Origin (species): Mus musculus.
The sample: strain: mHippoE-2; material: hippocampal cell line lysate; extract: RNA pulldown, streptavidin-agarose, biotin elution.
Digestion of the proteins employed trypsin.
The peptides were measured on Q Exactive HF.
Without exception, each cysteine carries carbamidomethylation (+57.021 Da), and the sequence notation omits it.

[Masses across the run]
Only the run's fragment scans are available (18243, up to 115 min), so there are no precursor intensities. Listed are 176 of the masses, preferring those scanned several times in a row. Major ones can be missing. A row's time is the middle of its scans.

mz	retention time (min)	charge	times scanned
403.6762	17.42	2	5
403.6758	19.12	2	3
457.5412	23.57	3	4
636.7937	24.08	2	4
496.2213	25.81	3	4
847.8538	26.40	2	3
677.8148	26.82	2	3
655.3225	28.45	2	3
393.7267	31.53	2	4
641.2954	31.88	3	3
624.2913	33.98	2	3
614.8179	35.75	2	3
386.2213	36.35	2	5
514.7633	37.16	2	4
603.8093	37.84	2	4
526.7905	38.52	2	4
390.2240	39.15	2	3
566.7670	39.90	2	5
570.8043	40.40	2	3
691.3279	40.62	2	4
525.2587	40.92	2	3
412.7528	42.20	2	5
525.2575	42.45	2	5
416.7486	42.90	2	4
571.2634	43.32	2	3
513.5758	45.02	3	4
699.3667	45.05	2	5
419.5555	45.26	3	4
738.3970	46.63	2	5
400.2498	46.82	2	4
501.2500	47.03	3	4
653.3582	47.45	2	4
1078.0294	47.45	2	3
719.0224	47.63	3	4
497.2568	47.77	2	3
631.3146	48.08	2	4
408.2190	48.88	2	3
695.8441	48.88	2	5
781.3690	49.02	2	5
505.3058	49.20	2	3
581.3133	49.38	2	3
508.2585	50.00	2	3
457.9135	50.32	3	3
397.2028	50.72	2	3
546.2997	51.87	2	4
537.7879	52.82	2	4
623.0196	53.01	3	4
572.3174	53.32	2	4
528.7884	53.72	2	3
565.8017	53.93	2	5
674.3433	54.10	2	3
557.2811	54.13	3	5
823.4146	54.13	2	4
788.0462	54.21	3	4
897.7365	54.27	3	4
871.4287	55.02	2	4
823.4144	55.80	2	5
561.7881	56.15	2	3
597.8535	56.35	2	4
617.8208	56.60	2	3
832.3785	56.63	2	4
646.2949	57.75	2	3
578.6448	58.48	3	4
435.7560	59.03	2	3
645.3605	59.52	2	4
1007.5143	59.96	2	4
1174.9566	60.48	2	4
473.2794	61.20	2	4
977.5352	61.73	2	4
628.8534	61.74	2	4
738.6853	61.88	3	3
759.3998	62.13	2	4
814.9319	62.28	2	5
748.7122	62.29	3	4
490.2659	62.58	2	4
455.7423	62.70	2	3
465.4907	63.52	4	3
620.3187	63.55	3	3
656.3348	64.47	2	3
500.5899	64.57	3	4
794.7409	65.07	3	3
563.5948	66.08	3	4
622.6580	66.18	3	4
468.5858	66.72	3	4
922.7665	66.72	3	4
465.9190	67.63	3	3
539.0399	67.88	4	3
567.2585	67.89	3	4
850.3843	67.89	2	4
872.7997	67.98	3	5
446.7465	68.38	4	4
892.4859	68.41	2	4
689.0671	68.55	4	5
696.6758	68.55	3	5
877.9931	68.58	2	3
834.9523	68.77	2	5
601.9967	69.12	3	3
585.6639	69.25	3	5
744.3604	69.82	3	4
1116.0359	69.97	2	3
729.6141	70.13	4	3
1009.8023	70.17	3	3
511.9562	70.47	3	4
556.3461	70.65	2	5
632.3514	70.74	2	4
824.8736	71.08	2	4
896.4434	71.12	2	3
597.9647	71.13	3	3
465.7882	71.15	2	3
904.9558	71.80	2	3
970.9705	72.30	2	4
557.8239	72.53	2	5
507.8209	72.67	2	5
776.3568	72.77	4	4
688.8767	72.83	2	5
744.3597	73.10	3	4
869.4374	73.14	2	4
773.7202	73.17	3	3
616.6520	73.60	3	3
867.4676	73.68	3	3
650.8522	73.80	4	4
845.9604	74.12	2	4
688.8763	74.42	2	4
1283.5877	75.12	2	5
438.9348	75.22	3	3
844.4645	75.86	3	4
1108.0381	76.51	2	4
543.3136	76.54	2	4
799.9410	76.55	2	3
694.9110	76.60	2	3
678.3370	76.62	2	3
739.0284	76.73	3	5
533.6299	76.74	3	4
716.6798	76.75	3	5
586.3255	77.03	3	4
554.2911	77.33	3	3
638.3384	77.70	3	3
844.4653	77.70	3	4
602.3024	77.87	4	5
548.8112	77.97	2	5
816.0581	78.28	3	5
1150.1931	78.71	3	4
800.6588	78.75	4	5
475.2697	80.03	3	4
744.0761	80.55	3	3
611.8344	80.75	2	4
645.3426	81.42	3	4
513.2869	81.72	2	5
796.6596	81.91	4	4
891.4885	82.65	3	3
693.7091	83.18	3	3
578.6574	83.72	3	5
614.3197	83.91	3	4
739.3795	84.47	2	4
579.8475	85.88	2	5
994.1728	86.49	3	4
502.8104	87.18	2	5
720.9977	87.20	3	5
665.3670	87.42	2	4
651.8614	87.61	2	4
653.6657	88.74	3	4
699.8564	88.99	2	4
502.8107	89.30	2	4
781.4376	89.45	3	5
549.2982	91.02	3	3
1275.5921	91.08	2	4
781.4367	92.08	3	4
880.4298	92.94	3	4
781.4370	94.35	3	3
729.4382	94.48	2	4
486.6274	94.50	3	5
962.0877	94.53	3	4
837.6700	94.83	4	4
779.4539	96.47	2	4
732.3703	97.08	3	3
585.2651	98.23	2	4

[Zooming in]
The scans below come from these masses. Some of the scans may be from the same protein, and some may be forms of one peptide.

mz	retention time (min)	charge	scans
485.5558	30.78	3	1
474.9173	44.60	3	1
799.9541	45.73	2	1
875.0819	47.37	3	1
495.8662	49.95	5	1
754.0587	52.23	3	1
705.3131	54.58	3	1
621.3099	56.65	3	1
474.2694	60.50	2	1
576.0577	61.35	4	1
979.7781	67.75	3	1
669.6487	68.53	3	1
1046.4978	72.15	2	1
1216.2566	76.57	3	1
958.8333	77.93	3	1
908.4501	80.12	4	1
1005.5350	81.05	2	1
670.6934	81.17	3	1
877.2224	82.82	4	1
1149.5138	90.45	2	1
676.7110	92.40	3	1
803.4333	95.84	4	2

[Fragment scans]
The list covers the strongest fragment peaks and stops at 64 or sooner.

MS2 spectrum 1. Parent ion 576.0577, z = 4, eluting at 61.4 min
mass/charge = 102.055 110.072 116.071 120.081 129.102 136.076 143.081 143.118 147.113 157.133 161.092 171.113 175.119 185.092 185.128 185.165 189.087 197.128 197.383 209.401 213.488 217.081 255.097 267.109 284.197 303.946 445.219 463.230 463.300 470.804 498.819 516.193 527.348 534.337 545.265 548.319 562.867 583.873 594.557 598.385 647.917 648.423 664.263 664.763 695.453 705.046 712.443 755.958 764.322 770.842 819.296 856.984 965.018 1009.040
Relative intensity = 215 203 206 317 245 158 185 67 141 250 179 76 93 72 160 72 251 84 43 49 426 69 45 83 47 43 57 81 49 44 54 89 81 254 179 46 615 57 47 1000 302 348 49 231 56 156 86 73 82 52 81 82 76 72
Peak assignments:
y11 2+	598.39
y10 2+	562.87
y12 2+ M+1	648.42
y12 2+	647.92
b2	189.09
y1-H2O	129.10
E immonium	102.06
a2	161.09
y20 3+	705.05
y1	147.11
int(PSSED)	516.19
y13 2+	712.44
y16 2+	856.98
y9 2+	527.35
y18 2+	965.02
y14 2+	755.96
y8 2+	470.80
First choice: STPSSEDSSEVAALSALRPLRK, almost certain

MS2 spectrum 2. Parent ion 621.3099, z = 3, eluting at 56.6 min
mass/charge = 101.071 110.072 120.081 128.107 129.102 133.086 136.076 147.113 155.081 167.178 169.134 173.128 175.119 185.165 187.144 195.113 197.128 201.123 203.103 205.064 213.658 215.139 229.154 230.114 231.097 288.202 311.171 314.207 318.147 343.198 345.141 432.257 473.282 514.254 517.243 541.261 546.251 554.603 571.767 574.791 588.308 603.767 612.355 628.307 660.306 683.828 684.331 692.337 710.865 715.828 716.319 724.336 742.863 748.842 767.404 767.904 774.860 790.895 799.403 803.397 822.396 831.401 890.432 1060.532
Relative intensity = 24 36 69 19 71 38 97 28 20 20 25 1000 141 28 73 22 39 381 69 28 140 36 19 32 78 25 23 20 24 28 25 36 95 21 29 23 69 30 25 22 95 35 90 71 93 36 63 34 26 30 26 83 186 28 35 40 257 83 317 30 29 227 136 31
Peak assignments:
a2	173.13
b2	201.12
y13-CH4SO 2+	799.40
y12 2+	774.86
y13 2+	831.40
y12-CH4SO 2+	742.86
y1	175.12
y10 2+	660.31
y11 2+	724.34
int(LT-CO)	187.14
y10-CH4SO 2+	628.31
y8 2+	546.25
int(LT-H2O)	197.13
int(LT)	215.14
H immonium	110.07
y3	432.26
y9 2+	603.77
y11-CH4SO 2+	692.34
int(TQ)	230.11
y13 3+	554.60
y13-H2O 2+	822.40
int(LTQ)	343.20
y9-CH4SO 2+	571.77
Q immonium	101.07
y8-CH4SO 2+	514.25
b3	314.21
First choice: SILTQIDHIM[+15.9949]M[+15.9949]DKER, almost certain

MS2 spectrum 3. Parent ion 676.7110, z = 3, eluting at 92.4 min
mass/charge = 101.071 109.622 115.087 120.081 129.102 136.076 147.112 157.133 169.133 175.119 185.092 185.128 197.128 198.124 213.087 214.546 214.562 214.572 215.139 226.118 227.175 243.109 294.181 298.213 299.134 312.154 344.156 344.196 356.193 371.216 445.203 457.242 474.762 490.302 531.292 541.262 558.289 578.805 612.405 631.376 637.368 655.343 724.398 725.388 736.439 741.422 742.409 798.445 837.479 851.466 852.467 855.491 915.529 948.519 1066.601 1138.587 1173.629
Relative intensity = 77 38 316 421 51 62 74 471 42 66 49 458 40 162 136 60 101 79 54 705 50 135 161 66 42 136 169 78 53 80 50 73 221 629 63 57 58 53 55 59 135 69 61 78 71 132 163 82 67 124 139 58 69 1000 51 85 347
Peak assignments:
y8	948.52
int(PQ)	226.12
y4	490.30
a2	157.13
b2	185.13
F immonium	120.08
y10	1173.63
y8 2+	474.76
int(TNQ)	344.16
b7	742.41
int(PQ-CO)	198.12
y2	294.18
int(PDV)	312.15
int(PD)	213.09
y5	637.37
int(NQ)	243.11
y7	851.47
int(VFP)	344.20
b7-NH3	725.39
Q immonium	101.07
y1	147.11
int(TNQL)	457.24
y6	736.44
int(PDVFPV)	655.34
b8-H2O	837.48
b3	298.21
b7-H2O	724.40
b8	855.49
int(LT)	215.14
int(NQL)	356.19
y10-NH3 2+	578.81
y1-H2O	129.10
int(TTNQ)	445.20
int(LL)	227.18
int(PD-CO)	185.09
y3 2+	197.13
First choice: ALLTTNQLPQPDVFPVFK, almost certain

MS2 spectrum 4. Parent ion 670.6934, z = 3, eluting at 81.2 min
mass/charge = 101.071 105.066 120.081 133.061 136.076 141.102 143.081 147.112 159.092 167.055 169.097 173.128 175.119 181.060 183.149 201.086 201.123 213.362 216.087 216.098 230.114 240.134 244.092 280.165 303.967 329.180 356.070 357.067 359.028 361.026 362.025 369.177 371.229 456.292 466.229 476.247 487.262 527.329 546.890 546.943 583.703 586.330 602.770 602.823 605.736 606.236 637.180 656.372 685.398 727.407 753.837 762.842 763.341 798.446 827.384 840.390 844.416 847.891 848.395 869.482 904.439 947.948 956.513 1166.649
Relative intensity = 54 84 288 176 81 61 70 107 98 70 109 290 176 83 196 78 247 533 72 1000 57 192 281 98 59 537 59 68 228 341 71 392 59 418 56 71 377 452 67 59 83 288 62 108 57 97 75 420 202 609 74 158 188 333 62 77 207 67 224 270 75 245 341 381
Peak assignments:
b2	216.10
y7	727.41
b3	329.18
y5	527.33
y6	656.37
y4	456.29
int(PAAE)	369.18
y12	1166.65
y10	956.51
y8	798.45
int(LS-CO)	173.13
F immonium	120.08
y9	869.48
int(LS)	201.12
b8	844.42
int(PAA)	240.13
y1	175.12
int(PA)	169.10
int(AE)	201.09
b4	476.25
int(AA)	143.08
b8-NH3	827.38
int(PA-CO)	141.10
int(SAA)	230.11
int(PAAEP)	466.23
Q immonium	101.07
First choice: SQLFPAAEPLSAAAEAPLAR, almost certain

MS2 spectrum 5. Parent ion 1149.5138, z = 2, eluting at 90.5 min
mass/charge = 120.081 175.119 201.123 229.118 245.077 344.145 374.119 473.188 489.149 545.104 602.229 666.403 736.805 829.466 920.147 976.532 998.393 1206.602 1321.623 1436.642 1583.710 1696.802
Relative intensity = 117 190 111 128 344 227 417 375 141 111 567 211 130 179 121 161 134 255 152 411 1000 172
Peak assignments:
y12	1583.71
b5	602.23
int(DEE)	374.12
y11	1436.64
b4	473.19
int(DE)	245.08
b3	344.15
y5	666.40
y1	175.12
y6	829.47
y13	1696.80
y7	976.53
y10	1321.62
b2	229.12
F immonium	120.08
a2	201.12
First choice: DLDEEIFDDDDFYHQLLR, almost certain

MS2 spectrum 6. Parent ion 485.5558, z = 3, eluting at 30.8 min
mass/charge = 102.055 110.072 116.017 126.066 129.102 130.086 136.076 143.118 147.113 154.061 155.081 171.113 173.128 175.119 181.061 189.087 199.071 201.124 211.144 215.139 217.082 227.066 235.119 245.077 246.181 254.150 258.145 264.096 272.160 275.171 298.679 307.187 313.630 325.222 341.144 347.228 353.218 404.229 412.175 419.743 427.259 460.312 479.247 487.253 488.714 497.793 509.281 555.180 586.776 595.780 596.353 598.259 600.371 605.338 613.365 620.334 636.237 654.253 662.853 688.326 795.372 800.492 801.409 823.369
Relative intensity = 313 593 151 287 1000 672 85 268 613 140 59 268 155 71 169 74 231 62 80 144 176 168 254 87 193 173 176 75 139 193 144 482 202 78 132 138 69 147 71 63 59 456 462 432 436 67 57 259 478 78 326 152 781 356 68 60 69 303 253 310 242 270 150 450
Peak assignments:
y1-H2O	129.10
y1-NH3	130.09
y1	147.11
H immonium	110.07
y4	487.25
y6	688.33
b5	654.25
b4	555.18
b2	235.12
y2	275.17
y2-NH3	258.15
y7	801.41
int(PDQ)	341.14
b5-H2O	636.24
First choice: HPCCVLSNPDQK, almost certain

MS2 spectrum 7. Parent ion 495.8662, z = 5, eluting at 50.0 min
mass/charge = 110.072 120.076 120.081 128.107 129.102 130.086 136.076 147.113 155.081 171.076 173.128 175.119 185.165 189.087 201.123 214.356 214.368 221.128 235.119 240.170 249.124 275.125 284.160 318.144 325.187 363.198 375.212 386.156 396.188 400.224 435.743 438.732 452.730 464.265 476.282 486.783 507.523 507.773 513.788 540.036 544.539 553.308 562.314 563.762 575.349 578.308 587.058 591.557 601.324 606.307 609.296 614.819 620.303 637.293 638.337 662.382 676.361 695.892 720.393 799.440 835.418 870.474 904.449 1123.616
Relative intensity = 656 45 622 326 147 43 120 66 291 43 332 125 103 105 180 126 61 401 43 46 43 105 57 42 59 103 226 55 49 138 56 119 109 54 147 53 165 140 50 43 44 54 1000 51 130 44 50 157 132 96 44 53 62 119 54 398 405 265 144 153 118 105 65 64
Peak assignments:
y11 2+	562.31
H immonium	110.07
F immonium	120.08
y19 3+	676.36
int(TF-CO)	221.13
y6	662.38
a2	173.13
int(PG)	155.08
y14 2+	695.89
y11 3+	375.21
b2	201.12
y7	799.44
y4	476.28
y7 2+	400.22
y17 3+	601.32
y5	575.35
y1	175.12
int(PQHHH)	637.29
int(HH)	275.13
y8	870.47
int(ST)	189.09
y3	363.20
y11	1123.62
b11 2+	620.30
int(GIPG)	325.19
b3-H2O	284.16
y8 2+	435.74
y11-H2O 2+	553.31
y14 3+	464.27
y10 2+	513.79
int(ST-H2O)	171.08
int(TF)	249.12
int(HP)	235.12
First choice: LSTFPQHHHPGIPGVAHSVISTR, almost certain

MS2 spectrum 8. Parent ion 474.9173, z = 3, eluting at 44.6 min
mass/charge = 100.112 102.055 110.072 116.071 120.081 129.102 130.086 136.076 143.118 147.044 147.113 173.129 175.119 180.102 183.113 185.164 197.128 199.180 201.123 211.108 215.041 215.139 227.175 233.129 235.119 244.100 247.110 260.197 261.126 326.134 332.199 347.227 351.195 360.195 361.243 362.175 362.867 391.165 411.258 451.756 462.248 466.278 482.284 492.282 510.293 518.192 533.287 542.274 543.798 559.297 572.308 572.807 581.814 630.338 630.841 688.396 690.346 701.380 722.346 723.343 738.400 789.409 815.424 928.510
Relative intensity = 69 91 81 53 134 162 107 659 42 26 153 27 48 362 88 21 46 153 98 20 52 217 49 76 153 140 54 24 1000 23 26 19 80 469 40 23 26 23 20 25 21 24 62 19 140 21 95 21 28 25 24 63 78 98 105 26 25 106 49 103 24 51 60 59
Peak assignments:
b2	261.13
Y immonium	136.08
int(TL)	215.14
y1-H2O	129.10
y1	147.11
int(PH)	235.12
y1-NH3	130.09
y6	701.38
y11 2+ M+1	630.84
y11 2+	630.34
y9 2+	533.29
H immonium	110.07
y6 2+	351.20
y10 2+	581.81
a2	233.13
y10-H2O 2+	572.81
y7	815.42
y8	928.51
int(TL-H2O)	197.13
y3	361.24
int(PPHLN)	559.30
y2	260.20
int(PHLN)	462.25
First choice: YPPHLNPQDTLK, almost certain

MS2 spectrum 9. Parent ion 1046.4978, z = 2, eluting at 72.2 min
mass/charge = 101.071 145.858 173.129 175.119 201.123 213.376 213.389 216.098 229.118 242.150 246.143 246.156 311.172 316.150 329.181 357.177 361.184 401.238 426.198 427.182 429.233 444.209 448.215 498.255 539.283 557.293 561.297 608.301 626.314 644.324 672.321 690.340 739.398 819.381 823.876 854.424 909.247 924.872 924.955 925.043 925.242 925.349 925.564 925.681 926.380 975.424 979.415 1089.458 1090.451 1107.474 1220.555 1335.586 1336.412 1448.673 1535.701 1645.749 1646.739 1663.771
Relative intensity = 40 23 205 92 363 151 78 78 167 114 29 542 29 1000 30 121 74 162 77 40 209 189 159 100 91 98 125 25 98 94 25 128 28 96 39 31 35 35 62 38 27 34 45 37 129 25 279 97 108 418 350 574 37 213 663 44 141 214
Peak assignments: -
First choice: not identified

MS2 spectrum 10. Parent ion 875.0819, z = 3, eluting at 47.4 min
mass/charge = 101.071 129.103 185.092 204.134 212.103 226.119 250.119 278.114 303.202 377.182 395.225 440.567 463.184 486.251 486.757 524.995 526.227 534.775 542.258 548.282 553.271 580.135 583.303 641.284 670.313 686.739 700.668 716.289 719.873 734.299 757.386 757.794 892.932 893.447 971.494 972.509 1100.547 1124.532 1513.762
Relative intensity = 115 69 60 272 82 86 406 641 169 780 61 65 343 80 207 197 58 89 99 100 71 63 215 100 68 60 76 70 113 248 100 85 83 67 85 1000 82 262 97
Peak assignments:
y10	972.51
b3	377.18
b2	278.11
a2	250.12
int(PSYD)	463.18
y2	204.13
y10 2+	486.76
y3	303.20
Q immonium	101.07
y15 2+	757.39
int(PQTSQ)	542.26
y15	1513.76
int(PQ)	226.12
int(PN)	212.10
y1-H2O	129.10
int(PS)	185.09
First choice: NYVPSYDPSSPQTSQPNSSGQVVGK, highly likely

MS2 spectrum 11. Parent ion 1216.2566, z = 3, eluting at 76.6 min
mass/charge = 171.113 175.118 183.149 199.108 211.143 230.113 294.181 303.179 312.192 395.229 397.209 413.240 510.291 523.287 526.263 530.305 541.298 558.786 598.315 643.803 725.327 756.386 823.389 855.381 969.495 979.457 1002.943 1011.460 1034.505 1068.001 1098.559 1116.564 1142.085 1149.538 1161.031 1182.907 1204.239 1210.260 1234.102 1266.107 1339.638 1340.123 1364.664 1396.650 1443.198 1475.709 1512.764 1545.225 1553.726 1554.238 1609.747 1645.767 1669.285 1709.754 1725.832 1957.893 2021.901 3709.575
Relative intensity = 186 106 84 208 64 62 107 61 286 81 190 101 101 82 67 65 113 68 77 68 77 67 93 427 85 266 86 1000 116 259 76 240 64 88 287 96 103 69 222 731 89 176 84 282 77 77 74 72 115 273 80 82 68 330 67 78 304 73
Peak assignments:
y17 2+	1011.46
y22 2+	1266.11
y14 2+	855.38
y14	1709.75
y17	2021.90
y20 2+	1161.03
b3	312.19
y24 2+	1396.65
y28 2+ M+1	1554.24
y17-CH4SO 2+	979.46
y18 2+	1068.00
b11	1116.56
y22-CH4SO 2+	1234.10
b2	199.11
int(PIGE)	397.21
a2	171.11
y9	1034.51
y28 2+	1553.73
b5	541.30
b3-H2O	294.18
y1	175.12
b4	413.24
int(PIGEI)	510.29
y14-CH4SO 2+	823.39
y23 2+	1339.64
y10	1149.54
y17-NH3 2+	1002.94
b10	969.50
int(PI-CO)	183.15
y24-CH4SO 2+	1364.66
b5-H2O	523.29
y14-CH4SO	1645.77
b4-H2O	395.23
b6	598.32
y12 2+	725.33
b11-H2O	1098.56
b15	1512.76
y28-NH3 2+	1545.23
prec-H2O 3+	1210.26
y11 2+	643.80
b8	756.39
y4	530.31
int(PI)	211.14
int(TQ)	230.11
y2	303.18
First choice: TPITQGTGVNFPIGEIPSQPYYHDM[+15.9949]NSGVNLQR, almost certain

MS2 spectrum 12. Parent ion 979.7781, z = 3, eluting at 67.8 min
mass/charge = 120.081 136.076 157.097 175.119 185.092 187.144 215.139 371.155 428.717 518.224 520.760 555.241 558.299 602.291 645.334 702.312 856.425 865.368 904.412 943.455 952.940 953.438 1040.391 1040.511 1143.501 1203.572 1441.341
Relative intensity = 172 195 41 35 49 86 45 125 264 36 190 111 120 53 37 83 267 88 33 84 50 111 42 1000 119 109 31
Peak assignments:
y11	1040.51
y9	856.43
y9 2+	428.72
Y immonium	136.08
y11 2+	520.76
F immonium	120.08
int(PTGD)	371.16
y6	558.30
int(PSPTGD)	555.24
y19 2+ M+1	953.44
y12	1203.57
a2	187.14
y10	943.46
y12 2+	602.29
y19 2+	952.94
int(PS)	185.09
b2	215.14
int(PS-CO)	157.10
y7	645.33
int(PTGDF)	518.22
y1	175.12
b8	904.41
First choice: TISIDENMEPSPTGDFYPSPNSPAAGSR, highly likely

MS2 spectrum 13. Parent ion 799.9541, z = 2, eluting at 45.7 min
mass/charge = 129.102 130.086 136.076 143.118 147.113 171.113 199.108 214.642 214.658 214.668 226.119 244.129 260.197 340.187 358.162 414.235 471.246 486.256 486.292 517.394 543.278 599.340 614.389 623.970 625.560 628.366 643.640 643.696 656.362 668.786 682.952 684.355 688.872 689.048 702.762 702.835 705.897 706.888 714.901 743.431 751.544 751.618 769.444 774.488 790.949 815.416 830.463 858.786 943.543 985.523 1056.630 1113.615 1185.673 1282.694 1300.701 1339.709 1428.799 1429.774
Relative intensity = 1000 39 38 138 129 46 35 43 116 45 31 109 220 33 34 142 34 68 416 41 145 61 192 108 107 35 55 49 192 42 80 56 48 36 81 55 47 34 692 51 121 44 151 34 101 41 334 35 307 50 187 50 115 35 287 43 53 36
Peak assignments:
y1-H2O	129.10
y12 2+	714.90
y4	486.29
y7	830.46
y8	943.54
y11	1300.70
y2	260.20
b6	656.36
y5	614.39
y9	1056.63
b7	769.44
b5	543.28
b4	414.24
a2	143.12
y1	147.11
y10	1185.67
int(KD)	244.13
prec-H2O 2+	790.95
int(KDEL)	486.26
y12	1428.80
y6	743.43
b9	985.52
b10	1113.62
y12-H2O 2+	705.90
b2	171.11
b12	1339.71
y1-NH3	130.09
a6	628.37
y11-H2O	1282.69
int(DEL)	358.16
int(DELL)	471.25
int(PEI)	340.19
First choice: AVKDELLSEKPEIK, almost certain

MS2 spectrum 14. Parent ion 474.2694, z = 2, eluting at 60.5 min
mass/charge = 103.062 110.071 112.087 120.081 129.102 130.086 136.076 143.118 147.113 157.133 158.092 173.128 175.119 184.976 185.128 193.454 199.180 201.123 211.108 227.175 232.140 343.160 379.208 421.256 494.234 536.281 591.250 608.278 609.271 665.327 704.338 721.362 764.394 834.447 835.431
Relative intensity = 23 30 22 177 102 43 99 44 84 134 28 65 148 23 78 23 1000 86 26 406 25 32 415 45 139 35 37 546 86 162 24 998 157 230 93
Peak assignments:
a2	199.18
y6	721.36
y5	608.28
y3	379.21
b2	227.18
y7	834.45
F immonium	120.08
y1	175.12
y4	494.23
y5-NH3	591.25
int(IND)	343.16
y1-NH3	158.09
y2	232.14
y6-NH3	704.34
R-NH3 immonium	112.09
First choice: LLINDFGR, almost certain

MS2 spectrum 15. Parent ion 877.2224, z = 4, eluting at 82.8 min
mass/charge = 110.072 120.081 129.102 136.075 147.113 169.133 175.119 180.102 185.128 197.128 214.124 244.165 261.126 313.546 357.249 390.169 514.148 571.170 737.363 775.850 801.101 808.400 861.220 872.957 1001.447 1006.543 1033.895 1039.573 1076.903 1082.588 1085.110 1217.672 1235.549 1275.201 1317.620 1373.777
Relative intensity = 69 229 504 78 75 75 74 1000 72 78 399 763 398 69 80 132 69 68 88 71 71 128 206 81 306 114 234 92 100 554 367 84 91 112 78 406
Peak assignments:
y2	244.17
y29 3+	1082.59
y1-H2O	129.10
y13	1373.78
b2	261.13
y20 2+	1085.11
prec-CH4SO 4+	861.22
b3	390.17
y27 3+	1006.54
y28 3+	1039.57
y22 2+	1217.67
prec-NH3 4+	872.96
y3	357.25
b2-CH4SO	197.13
Y immonium	136.08
y1	147.11
int(IA)	185.13
H immonium	110.07
First choice: LM[+15.9949]EVNENILHQPSLLQEKPSTEGYIAVVLPK, highly likely

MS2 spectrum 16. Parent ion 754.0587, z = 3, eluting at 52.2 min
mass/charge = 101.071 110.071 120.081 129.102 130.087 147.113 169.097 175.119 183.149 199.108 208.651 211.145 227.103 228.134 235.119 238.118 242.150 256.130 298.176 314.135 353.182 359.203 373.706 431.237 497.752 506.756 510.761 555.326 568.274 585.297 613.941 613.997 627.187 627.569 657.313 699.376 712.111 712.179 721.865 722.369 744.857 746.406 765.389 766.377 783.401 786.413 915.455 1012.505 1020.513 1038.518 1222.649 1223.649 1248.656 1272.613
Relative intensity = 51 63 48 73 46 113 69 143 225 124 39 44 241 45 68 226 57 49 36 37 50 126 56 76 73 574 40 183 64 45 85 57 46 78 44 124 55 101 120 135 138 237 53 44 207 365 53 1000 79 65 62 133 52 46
Peak assignments:
y10	1012.51
y10 2+	506.76
y8	786.41
int(PE)	227.10
int(PAS-H2O)	238.12
int(PI-CO)	183.15
b7	783.40
y5	555.33
y1	175.12
y3	359.20
int(PT)	199.11
y7	699.38
b10-H2O	1020.51
y10-H2O 2+	497.75
int(PA)	169.10
b10	1038.52
b5-NH3	568.27
y12	1222.65
b2	242.15
y9	915.46
b7-H2O	765.39
b12	1248.66
a1	101.07
b3-NH3	353.18
int(PAS)	256.13
b5	585.30
int(PI)	211.15
b7-NH3	766.38
int(PES)	314.14
int(SPI)	298.18
First choice: QLQQSPTPASPIPESGSPVPSR, almost certain

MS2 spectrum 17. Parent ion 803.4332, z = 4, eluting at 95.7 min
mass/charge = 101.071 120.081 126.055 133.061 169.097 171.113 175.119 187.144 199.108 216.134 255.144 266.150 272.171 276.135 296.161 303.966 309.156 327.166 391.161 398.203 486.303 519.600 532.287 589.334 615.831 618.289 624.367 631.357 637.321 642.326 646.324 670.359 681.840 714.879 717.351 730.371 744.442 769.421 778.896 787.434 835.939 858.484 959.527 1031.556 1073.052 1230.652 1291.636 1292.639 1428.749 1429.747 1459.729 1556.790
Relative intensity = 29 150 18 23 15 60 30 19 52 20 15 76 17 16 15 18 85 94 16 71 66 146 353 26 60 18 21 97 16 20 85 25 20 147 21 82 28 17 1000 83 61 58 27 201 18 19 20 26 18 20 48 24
Peak assignments:
y14 2+	778.90
b10	1031.56
F immonium	120.08
y14 3+	519.60
int(PTQ)	327.17
y11 2+	646.32
int(PTQ-H2O)	309.16
b8	787.43
y13 2+	730.37
int(PPA)	266.15
int(PTQA)	398.20
y4	486.30
a2	171.11
b2	199.11
y13	1459.73
y1	175.12
Q immonium	101.07
y11 M+1	1292.64
int(PPPSPL)	589.33
y14	1556.79
int(PTQAIL)	624.37
y12 2+	681.84
y11	1291.64
b14 M+1	1429.75
int(PFPTQA)	642.33
b14	1428.75
b8-H2O	769.42
y11-H2O 2+	637.32
b3	296.16
int(PA)	169.10
First choice: TPPPPSPLPFPTQAILPPAPSSYFSHPTIR, highly likely
Further peaks fit a co-eluting peptide: FDGALNVDLTEFQTNLVPYPR (3+), giving y2 272.17, b4 391.16, y4 532.29, b6 618.29, y5 631.36, b7 717.35, y6 744.44, y7 858.48, y8 959.53

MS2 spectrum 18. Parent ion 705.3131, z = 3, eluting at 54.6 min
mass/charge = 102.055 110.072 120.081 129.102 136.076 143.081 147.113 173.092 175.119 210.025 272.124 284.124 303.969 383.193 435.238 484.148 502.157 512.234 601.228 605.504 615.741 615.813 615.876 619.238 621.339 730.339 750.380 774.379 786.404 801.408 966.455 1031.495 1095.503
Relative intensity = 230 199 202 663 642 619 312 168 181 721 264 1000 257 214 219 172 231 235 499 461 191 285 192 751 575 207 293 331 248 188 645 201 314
Peak assignments:
int(PAD)	284.12
b6-H2O	619.24
y8	966.46
y5	621.34
y9	1095.50
y6	750.38
int(PADVE)	512.23
a1	102.06
y3	435.24
int(VPAD)	383.19
y13-H2O 2+	730.34
y9-CH4SO	1031.50
y7-CH4SO	801.41
y1	175.12
First choice: ESM[+15.9949]SSVPADVETDESVLM[+15.9949]R, highly likely

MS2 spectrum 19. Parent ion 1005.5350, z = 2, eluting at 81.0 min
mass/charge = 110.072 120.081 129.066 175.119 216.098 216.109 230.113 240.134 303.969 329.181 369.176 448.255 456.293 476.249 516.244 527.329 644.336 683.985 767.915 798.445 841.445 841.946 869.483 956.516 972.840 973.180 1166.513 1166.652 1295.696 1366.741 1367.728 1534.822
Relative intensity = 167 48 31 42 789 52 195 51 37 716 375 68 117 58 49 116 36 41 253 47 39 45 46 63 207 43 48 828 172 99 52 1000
Same neutral mass as scan 4, in a different charge state and at about the same time. Recurring here: that scan's b4, y1, y4, y5, y8, y9, y10 and y12.
Peak assignments:
y16	1534.82
y12	1166.65
b2	216.10
b3	329.18
int(PAAE)	369.18
y16 2+	767.92
int(SAA)	230.11
y13	1295.70
y4	456.29
y5	527.33
y14	1366.74
a4	448.26
y10	956.52
b4	476.25
int(PAA)	240.13
F immonium	120.08
y8	798.45
y9	869.48
y17 2+ M+1	841.95
y1	175.12
y17 2+	841.45
b6	644.34
First choice: SQLFPAAEPLSAAAEAPLAR, almost certain

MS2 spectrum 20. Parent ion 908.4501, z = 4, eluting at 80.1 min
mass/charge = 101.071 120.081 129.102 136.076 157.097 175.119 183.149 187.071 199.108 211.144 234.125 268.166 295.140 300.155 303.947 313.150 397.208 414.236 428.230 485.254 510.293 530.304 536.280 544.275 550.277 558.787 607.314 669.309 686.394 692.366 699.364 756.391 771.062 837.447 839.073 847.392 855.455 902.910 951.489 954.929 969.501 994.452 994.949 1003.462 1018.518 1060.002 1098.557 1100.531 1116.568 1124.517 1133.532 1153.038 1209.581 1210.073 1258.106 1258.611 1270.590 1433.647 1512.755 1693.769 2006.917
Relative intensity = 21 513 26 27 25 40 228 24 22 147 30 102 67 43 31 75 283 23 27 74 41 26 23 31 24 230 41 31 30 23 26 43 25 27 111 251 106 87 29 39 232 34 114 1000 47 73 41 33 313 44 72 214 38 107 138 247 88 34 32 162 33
Against scan 11, this peptide measures about 15.98 Da lighter. Shared peaks include that scan's b2, b8, b10, b11, b15, y1 and y4. Moved by the same mass, divided by the ion's charge: that scan's y9 to 1018.52, y14 to 1693.77, y14 2+ to 847.39, y17 2+ to 1003.46, y18 2+ to 1060.00.
Peak assignments:
y17 2+	1003.46
F immonium	120.08
b11	1116.57
int(PIGE)	397.21
y14 2+	847.39
y22 2+ M+1	1258.61
b10	969.50
int(PI-CO)	183.15
y20 2+	1153.04
y14	1693.77
int(PI)	211.14
y22 2+	1258.11
y17-NH3 2+	994.95
y22 3+	839.07
y21 2+ M+1	1210.07
b9	855.46
int(PIG)	268.17
y11	1270.59
y15-NH3 2+	902.91
int(PSQ)	313.15
y18 2+	1060.00
y10	1133.53
int(PSQ-H2O)	295.14
y9	1018.52
y19 2+	1124.52
int(IGE)	300.16
b8	756.39
int(PIGEI)	510.29
b11-H2O	1098.56
y1	175.12
y16 2+	954.93
y21 2+	1209.58
y17-H2O 2+	994.45
y12	1433.65
b15	1512.76
y17 3+	669.31
y6	686.39
b10-H2O	951.49
b9-H2O	837.45
Y immonium	136.08
y4	530.30
b7	699.36
int(GV-CO)	129.10
int(GV)	157.10
int(GE)	187.07
b2	199.11
Q immonium	101.07
First choice: TPITQGTGVNFPIGEIPSQPYYHDMNSGVNLQR, highly likely

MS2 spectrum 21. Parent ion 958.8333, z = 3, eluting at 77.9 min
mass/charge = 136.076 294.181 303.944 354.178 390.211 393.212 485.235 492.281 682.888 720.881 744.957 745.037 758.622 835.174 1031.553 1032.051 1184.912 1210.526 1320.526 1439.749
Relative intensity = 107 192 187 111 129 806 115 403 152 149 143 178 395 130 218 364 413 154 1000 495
Peak assignments:
b4	393.21
y14	1439.75
b5	492.28
y20 2+ M+1	1032.05
y20 2+	1031.55
a3	294.18
y4	390.21
int(PQQ)	354.18
First choice: [-17.0265]-QPIAVSSM[+15.9949]PQQIGVPTSSLTQVVHSAGR, about even

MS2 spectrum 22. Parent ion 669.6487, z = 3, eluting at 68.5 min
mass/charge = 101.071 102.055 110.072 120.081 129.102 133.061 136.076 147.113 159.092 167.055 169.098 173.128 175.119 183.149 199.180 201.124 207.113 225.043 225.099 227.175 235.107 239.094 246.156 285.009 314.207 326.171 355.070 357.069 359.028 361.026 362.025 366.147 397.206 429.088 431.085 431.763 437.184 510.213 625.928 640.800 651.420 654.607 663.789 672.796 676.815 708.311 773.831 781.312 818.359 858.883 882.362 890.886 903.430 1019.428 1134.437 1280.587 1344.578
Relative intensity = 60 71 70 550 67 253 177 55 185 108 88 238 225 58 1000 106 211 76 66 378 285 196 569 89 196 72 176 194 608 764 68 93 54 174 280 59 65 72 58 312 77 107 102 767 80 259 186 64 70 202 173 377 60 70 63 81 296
Peak assignments:
a2	199.18
y12 2+	672.80
y2	246.16
F immonium	120.08
b2	227.18
y16 2+	890.89
y12-CH4SO 2+	640.80
y12	1344.58
int(SF)	235.11
y13 2+	708.31
int(LS-CO)	173.13
y1	175.12
int(SF-CO)	207.11
y16-CH4SO 2+	858.88
b3	314.21
y14 2+	773.83
y8	882.36
int(LS)	201.12
y12-H2O 2+	663.79
int(SFM)	366.15
int(AP)	169.10
y12-CH4SO	1280.59
int(PID)	326.17
y9 2+	510.21
y8-CH4SO	818.36
y9	1019.43
H immonium	110.07
int(SFMA)	437.18
y7	781.31
y10	1134.44
int(APID)	397.21
First choice: LLSFMAPIDHTAM[+15.9949]SDDAR, almost certain

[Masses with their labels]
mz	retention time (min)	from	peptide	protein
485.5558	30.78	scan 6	HPCCVLSNPDQK	Nfib
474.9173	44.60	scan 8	YPPHLNPQDTLK	Nfib
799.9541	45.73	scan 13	AVKDELLSEKPEIK	Nfib
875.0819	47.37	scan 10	NYVPSYDPSSPQTSQPNSSGQVVGK	Nfib
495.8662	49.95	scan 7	LSTFPQHHHPGIPGVAHSVISTR	Nfib
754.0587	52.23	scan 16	QLQQSPTPASPIPESGSPVPSR	Cdan1
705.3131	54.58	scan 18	ESM[+15.9949]SSVPADVETDESVLM[+15.9949]R	Slbp
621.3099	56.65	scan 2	SILTQIDHIM[+15.9949]M[+15.9949]DKER	Aatf
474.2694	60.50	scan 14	LLINDFGR	Slbp
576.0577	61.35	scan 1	STPSSEDSSEVAALSALRPLRK	Cdan1
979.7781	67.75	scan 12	TISIDENMEPSPTGDFYPSPNSPAAGSR	Nfib
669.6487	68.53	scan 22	LLSFMAPIDHTAM[+15.9949]SDDAR	Aatf
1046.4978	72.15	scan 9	unassigned	-
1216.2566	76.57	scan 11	TPITQGTGVNFPIGEIPSQPYYHDM[+15.9949]NSGVNLQR	Nfib
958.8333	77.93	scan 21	[-17.0265]-QPIAVSSM[+15.9949]PQQIGVPTSSLTQVVHSAGR (uncertain)	Wnk1, if the peptide is right
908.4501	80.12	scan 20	TPITQGTGVNFPIGEIPSQPYYHDMNSGVNLQR	Nfib
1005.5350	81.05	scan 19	SQLFPAAEPLSAAAEAPLAR	Cdan1
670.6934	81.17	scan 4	SQLFPAAEPLSAAAEAPLAR	Cdan1
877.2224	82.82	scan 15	LM[+15.9949]EVNENILHQPSLLQEKPSTEGYIAVVLPK	Abitram
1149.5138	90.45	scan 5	DLDEEIFDDDDFYHQLLR	Aatf
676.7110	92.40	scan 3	ALLTTNQLPQPDVFPVFK	Aatf
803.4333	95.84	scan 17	TPPPPSPLPFPTQAILPPAPSSYFSHPTIR	Nfib

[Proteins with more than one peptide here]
- Scans 1, 4, 16 and 19: 3 peptides of Codanin-1 (Cdan1, Q8CC12). These scans cover residues 25-46, 97-116 and 266-287 of its 1239 residues.
- Scans 2, 3, 5 and 22: 4 peptides of Protein AATF (Aatf, Q9JKX4). These scans cover residues 214-231, 357-371, 418-435 and 489-506 of its 526 residues.
- Scans 6, 7, 8, 10, 11, 12, 13, 17 and 20: 8 peptides of Nuclear factor 1 B-type (Nfib, P97863). These scans cover residues 56-69, 101-112, 229-261, 274-301 and 336-425 of its 570 residues.
- Scans 14 and 18: 2 peptides of Histone RNA hairpin-binding protein (Slbp, P97440). These scans cover residues 99-106 and 119-137 of its 275 residues.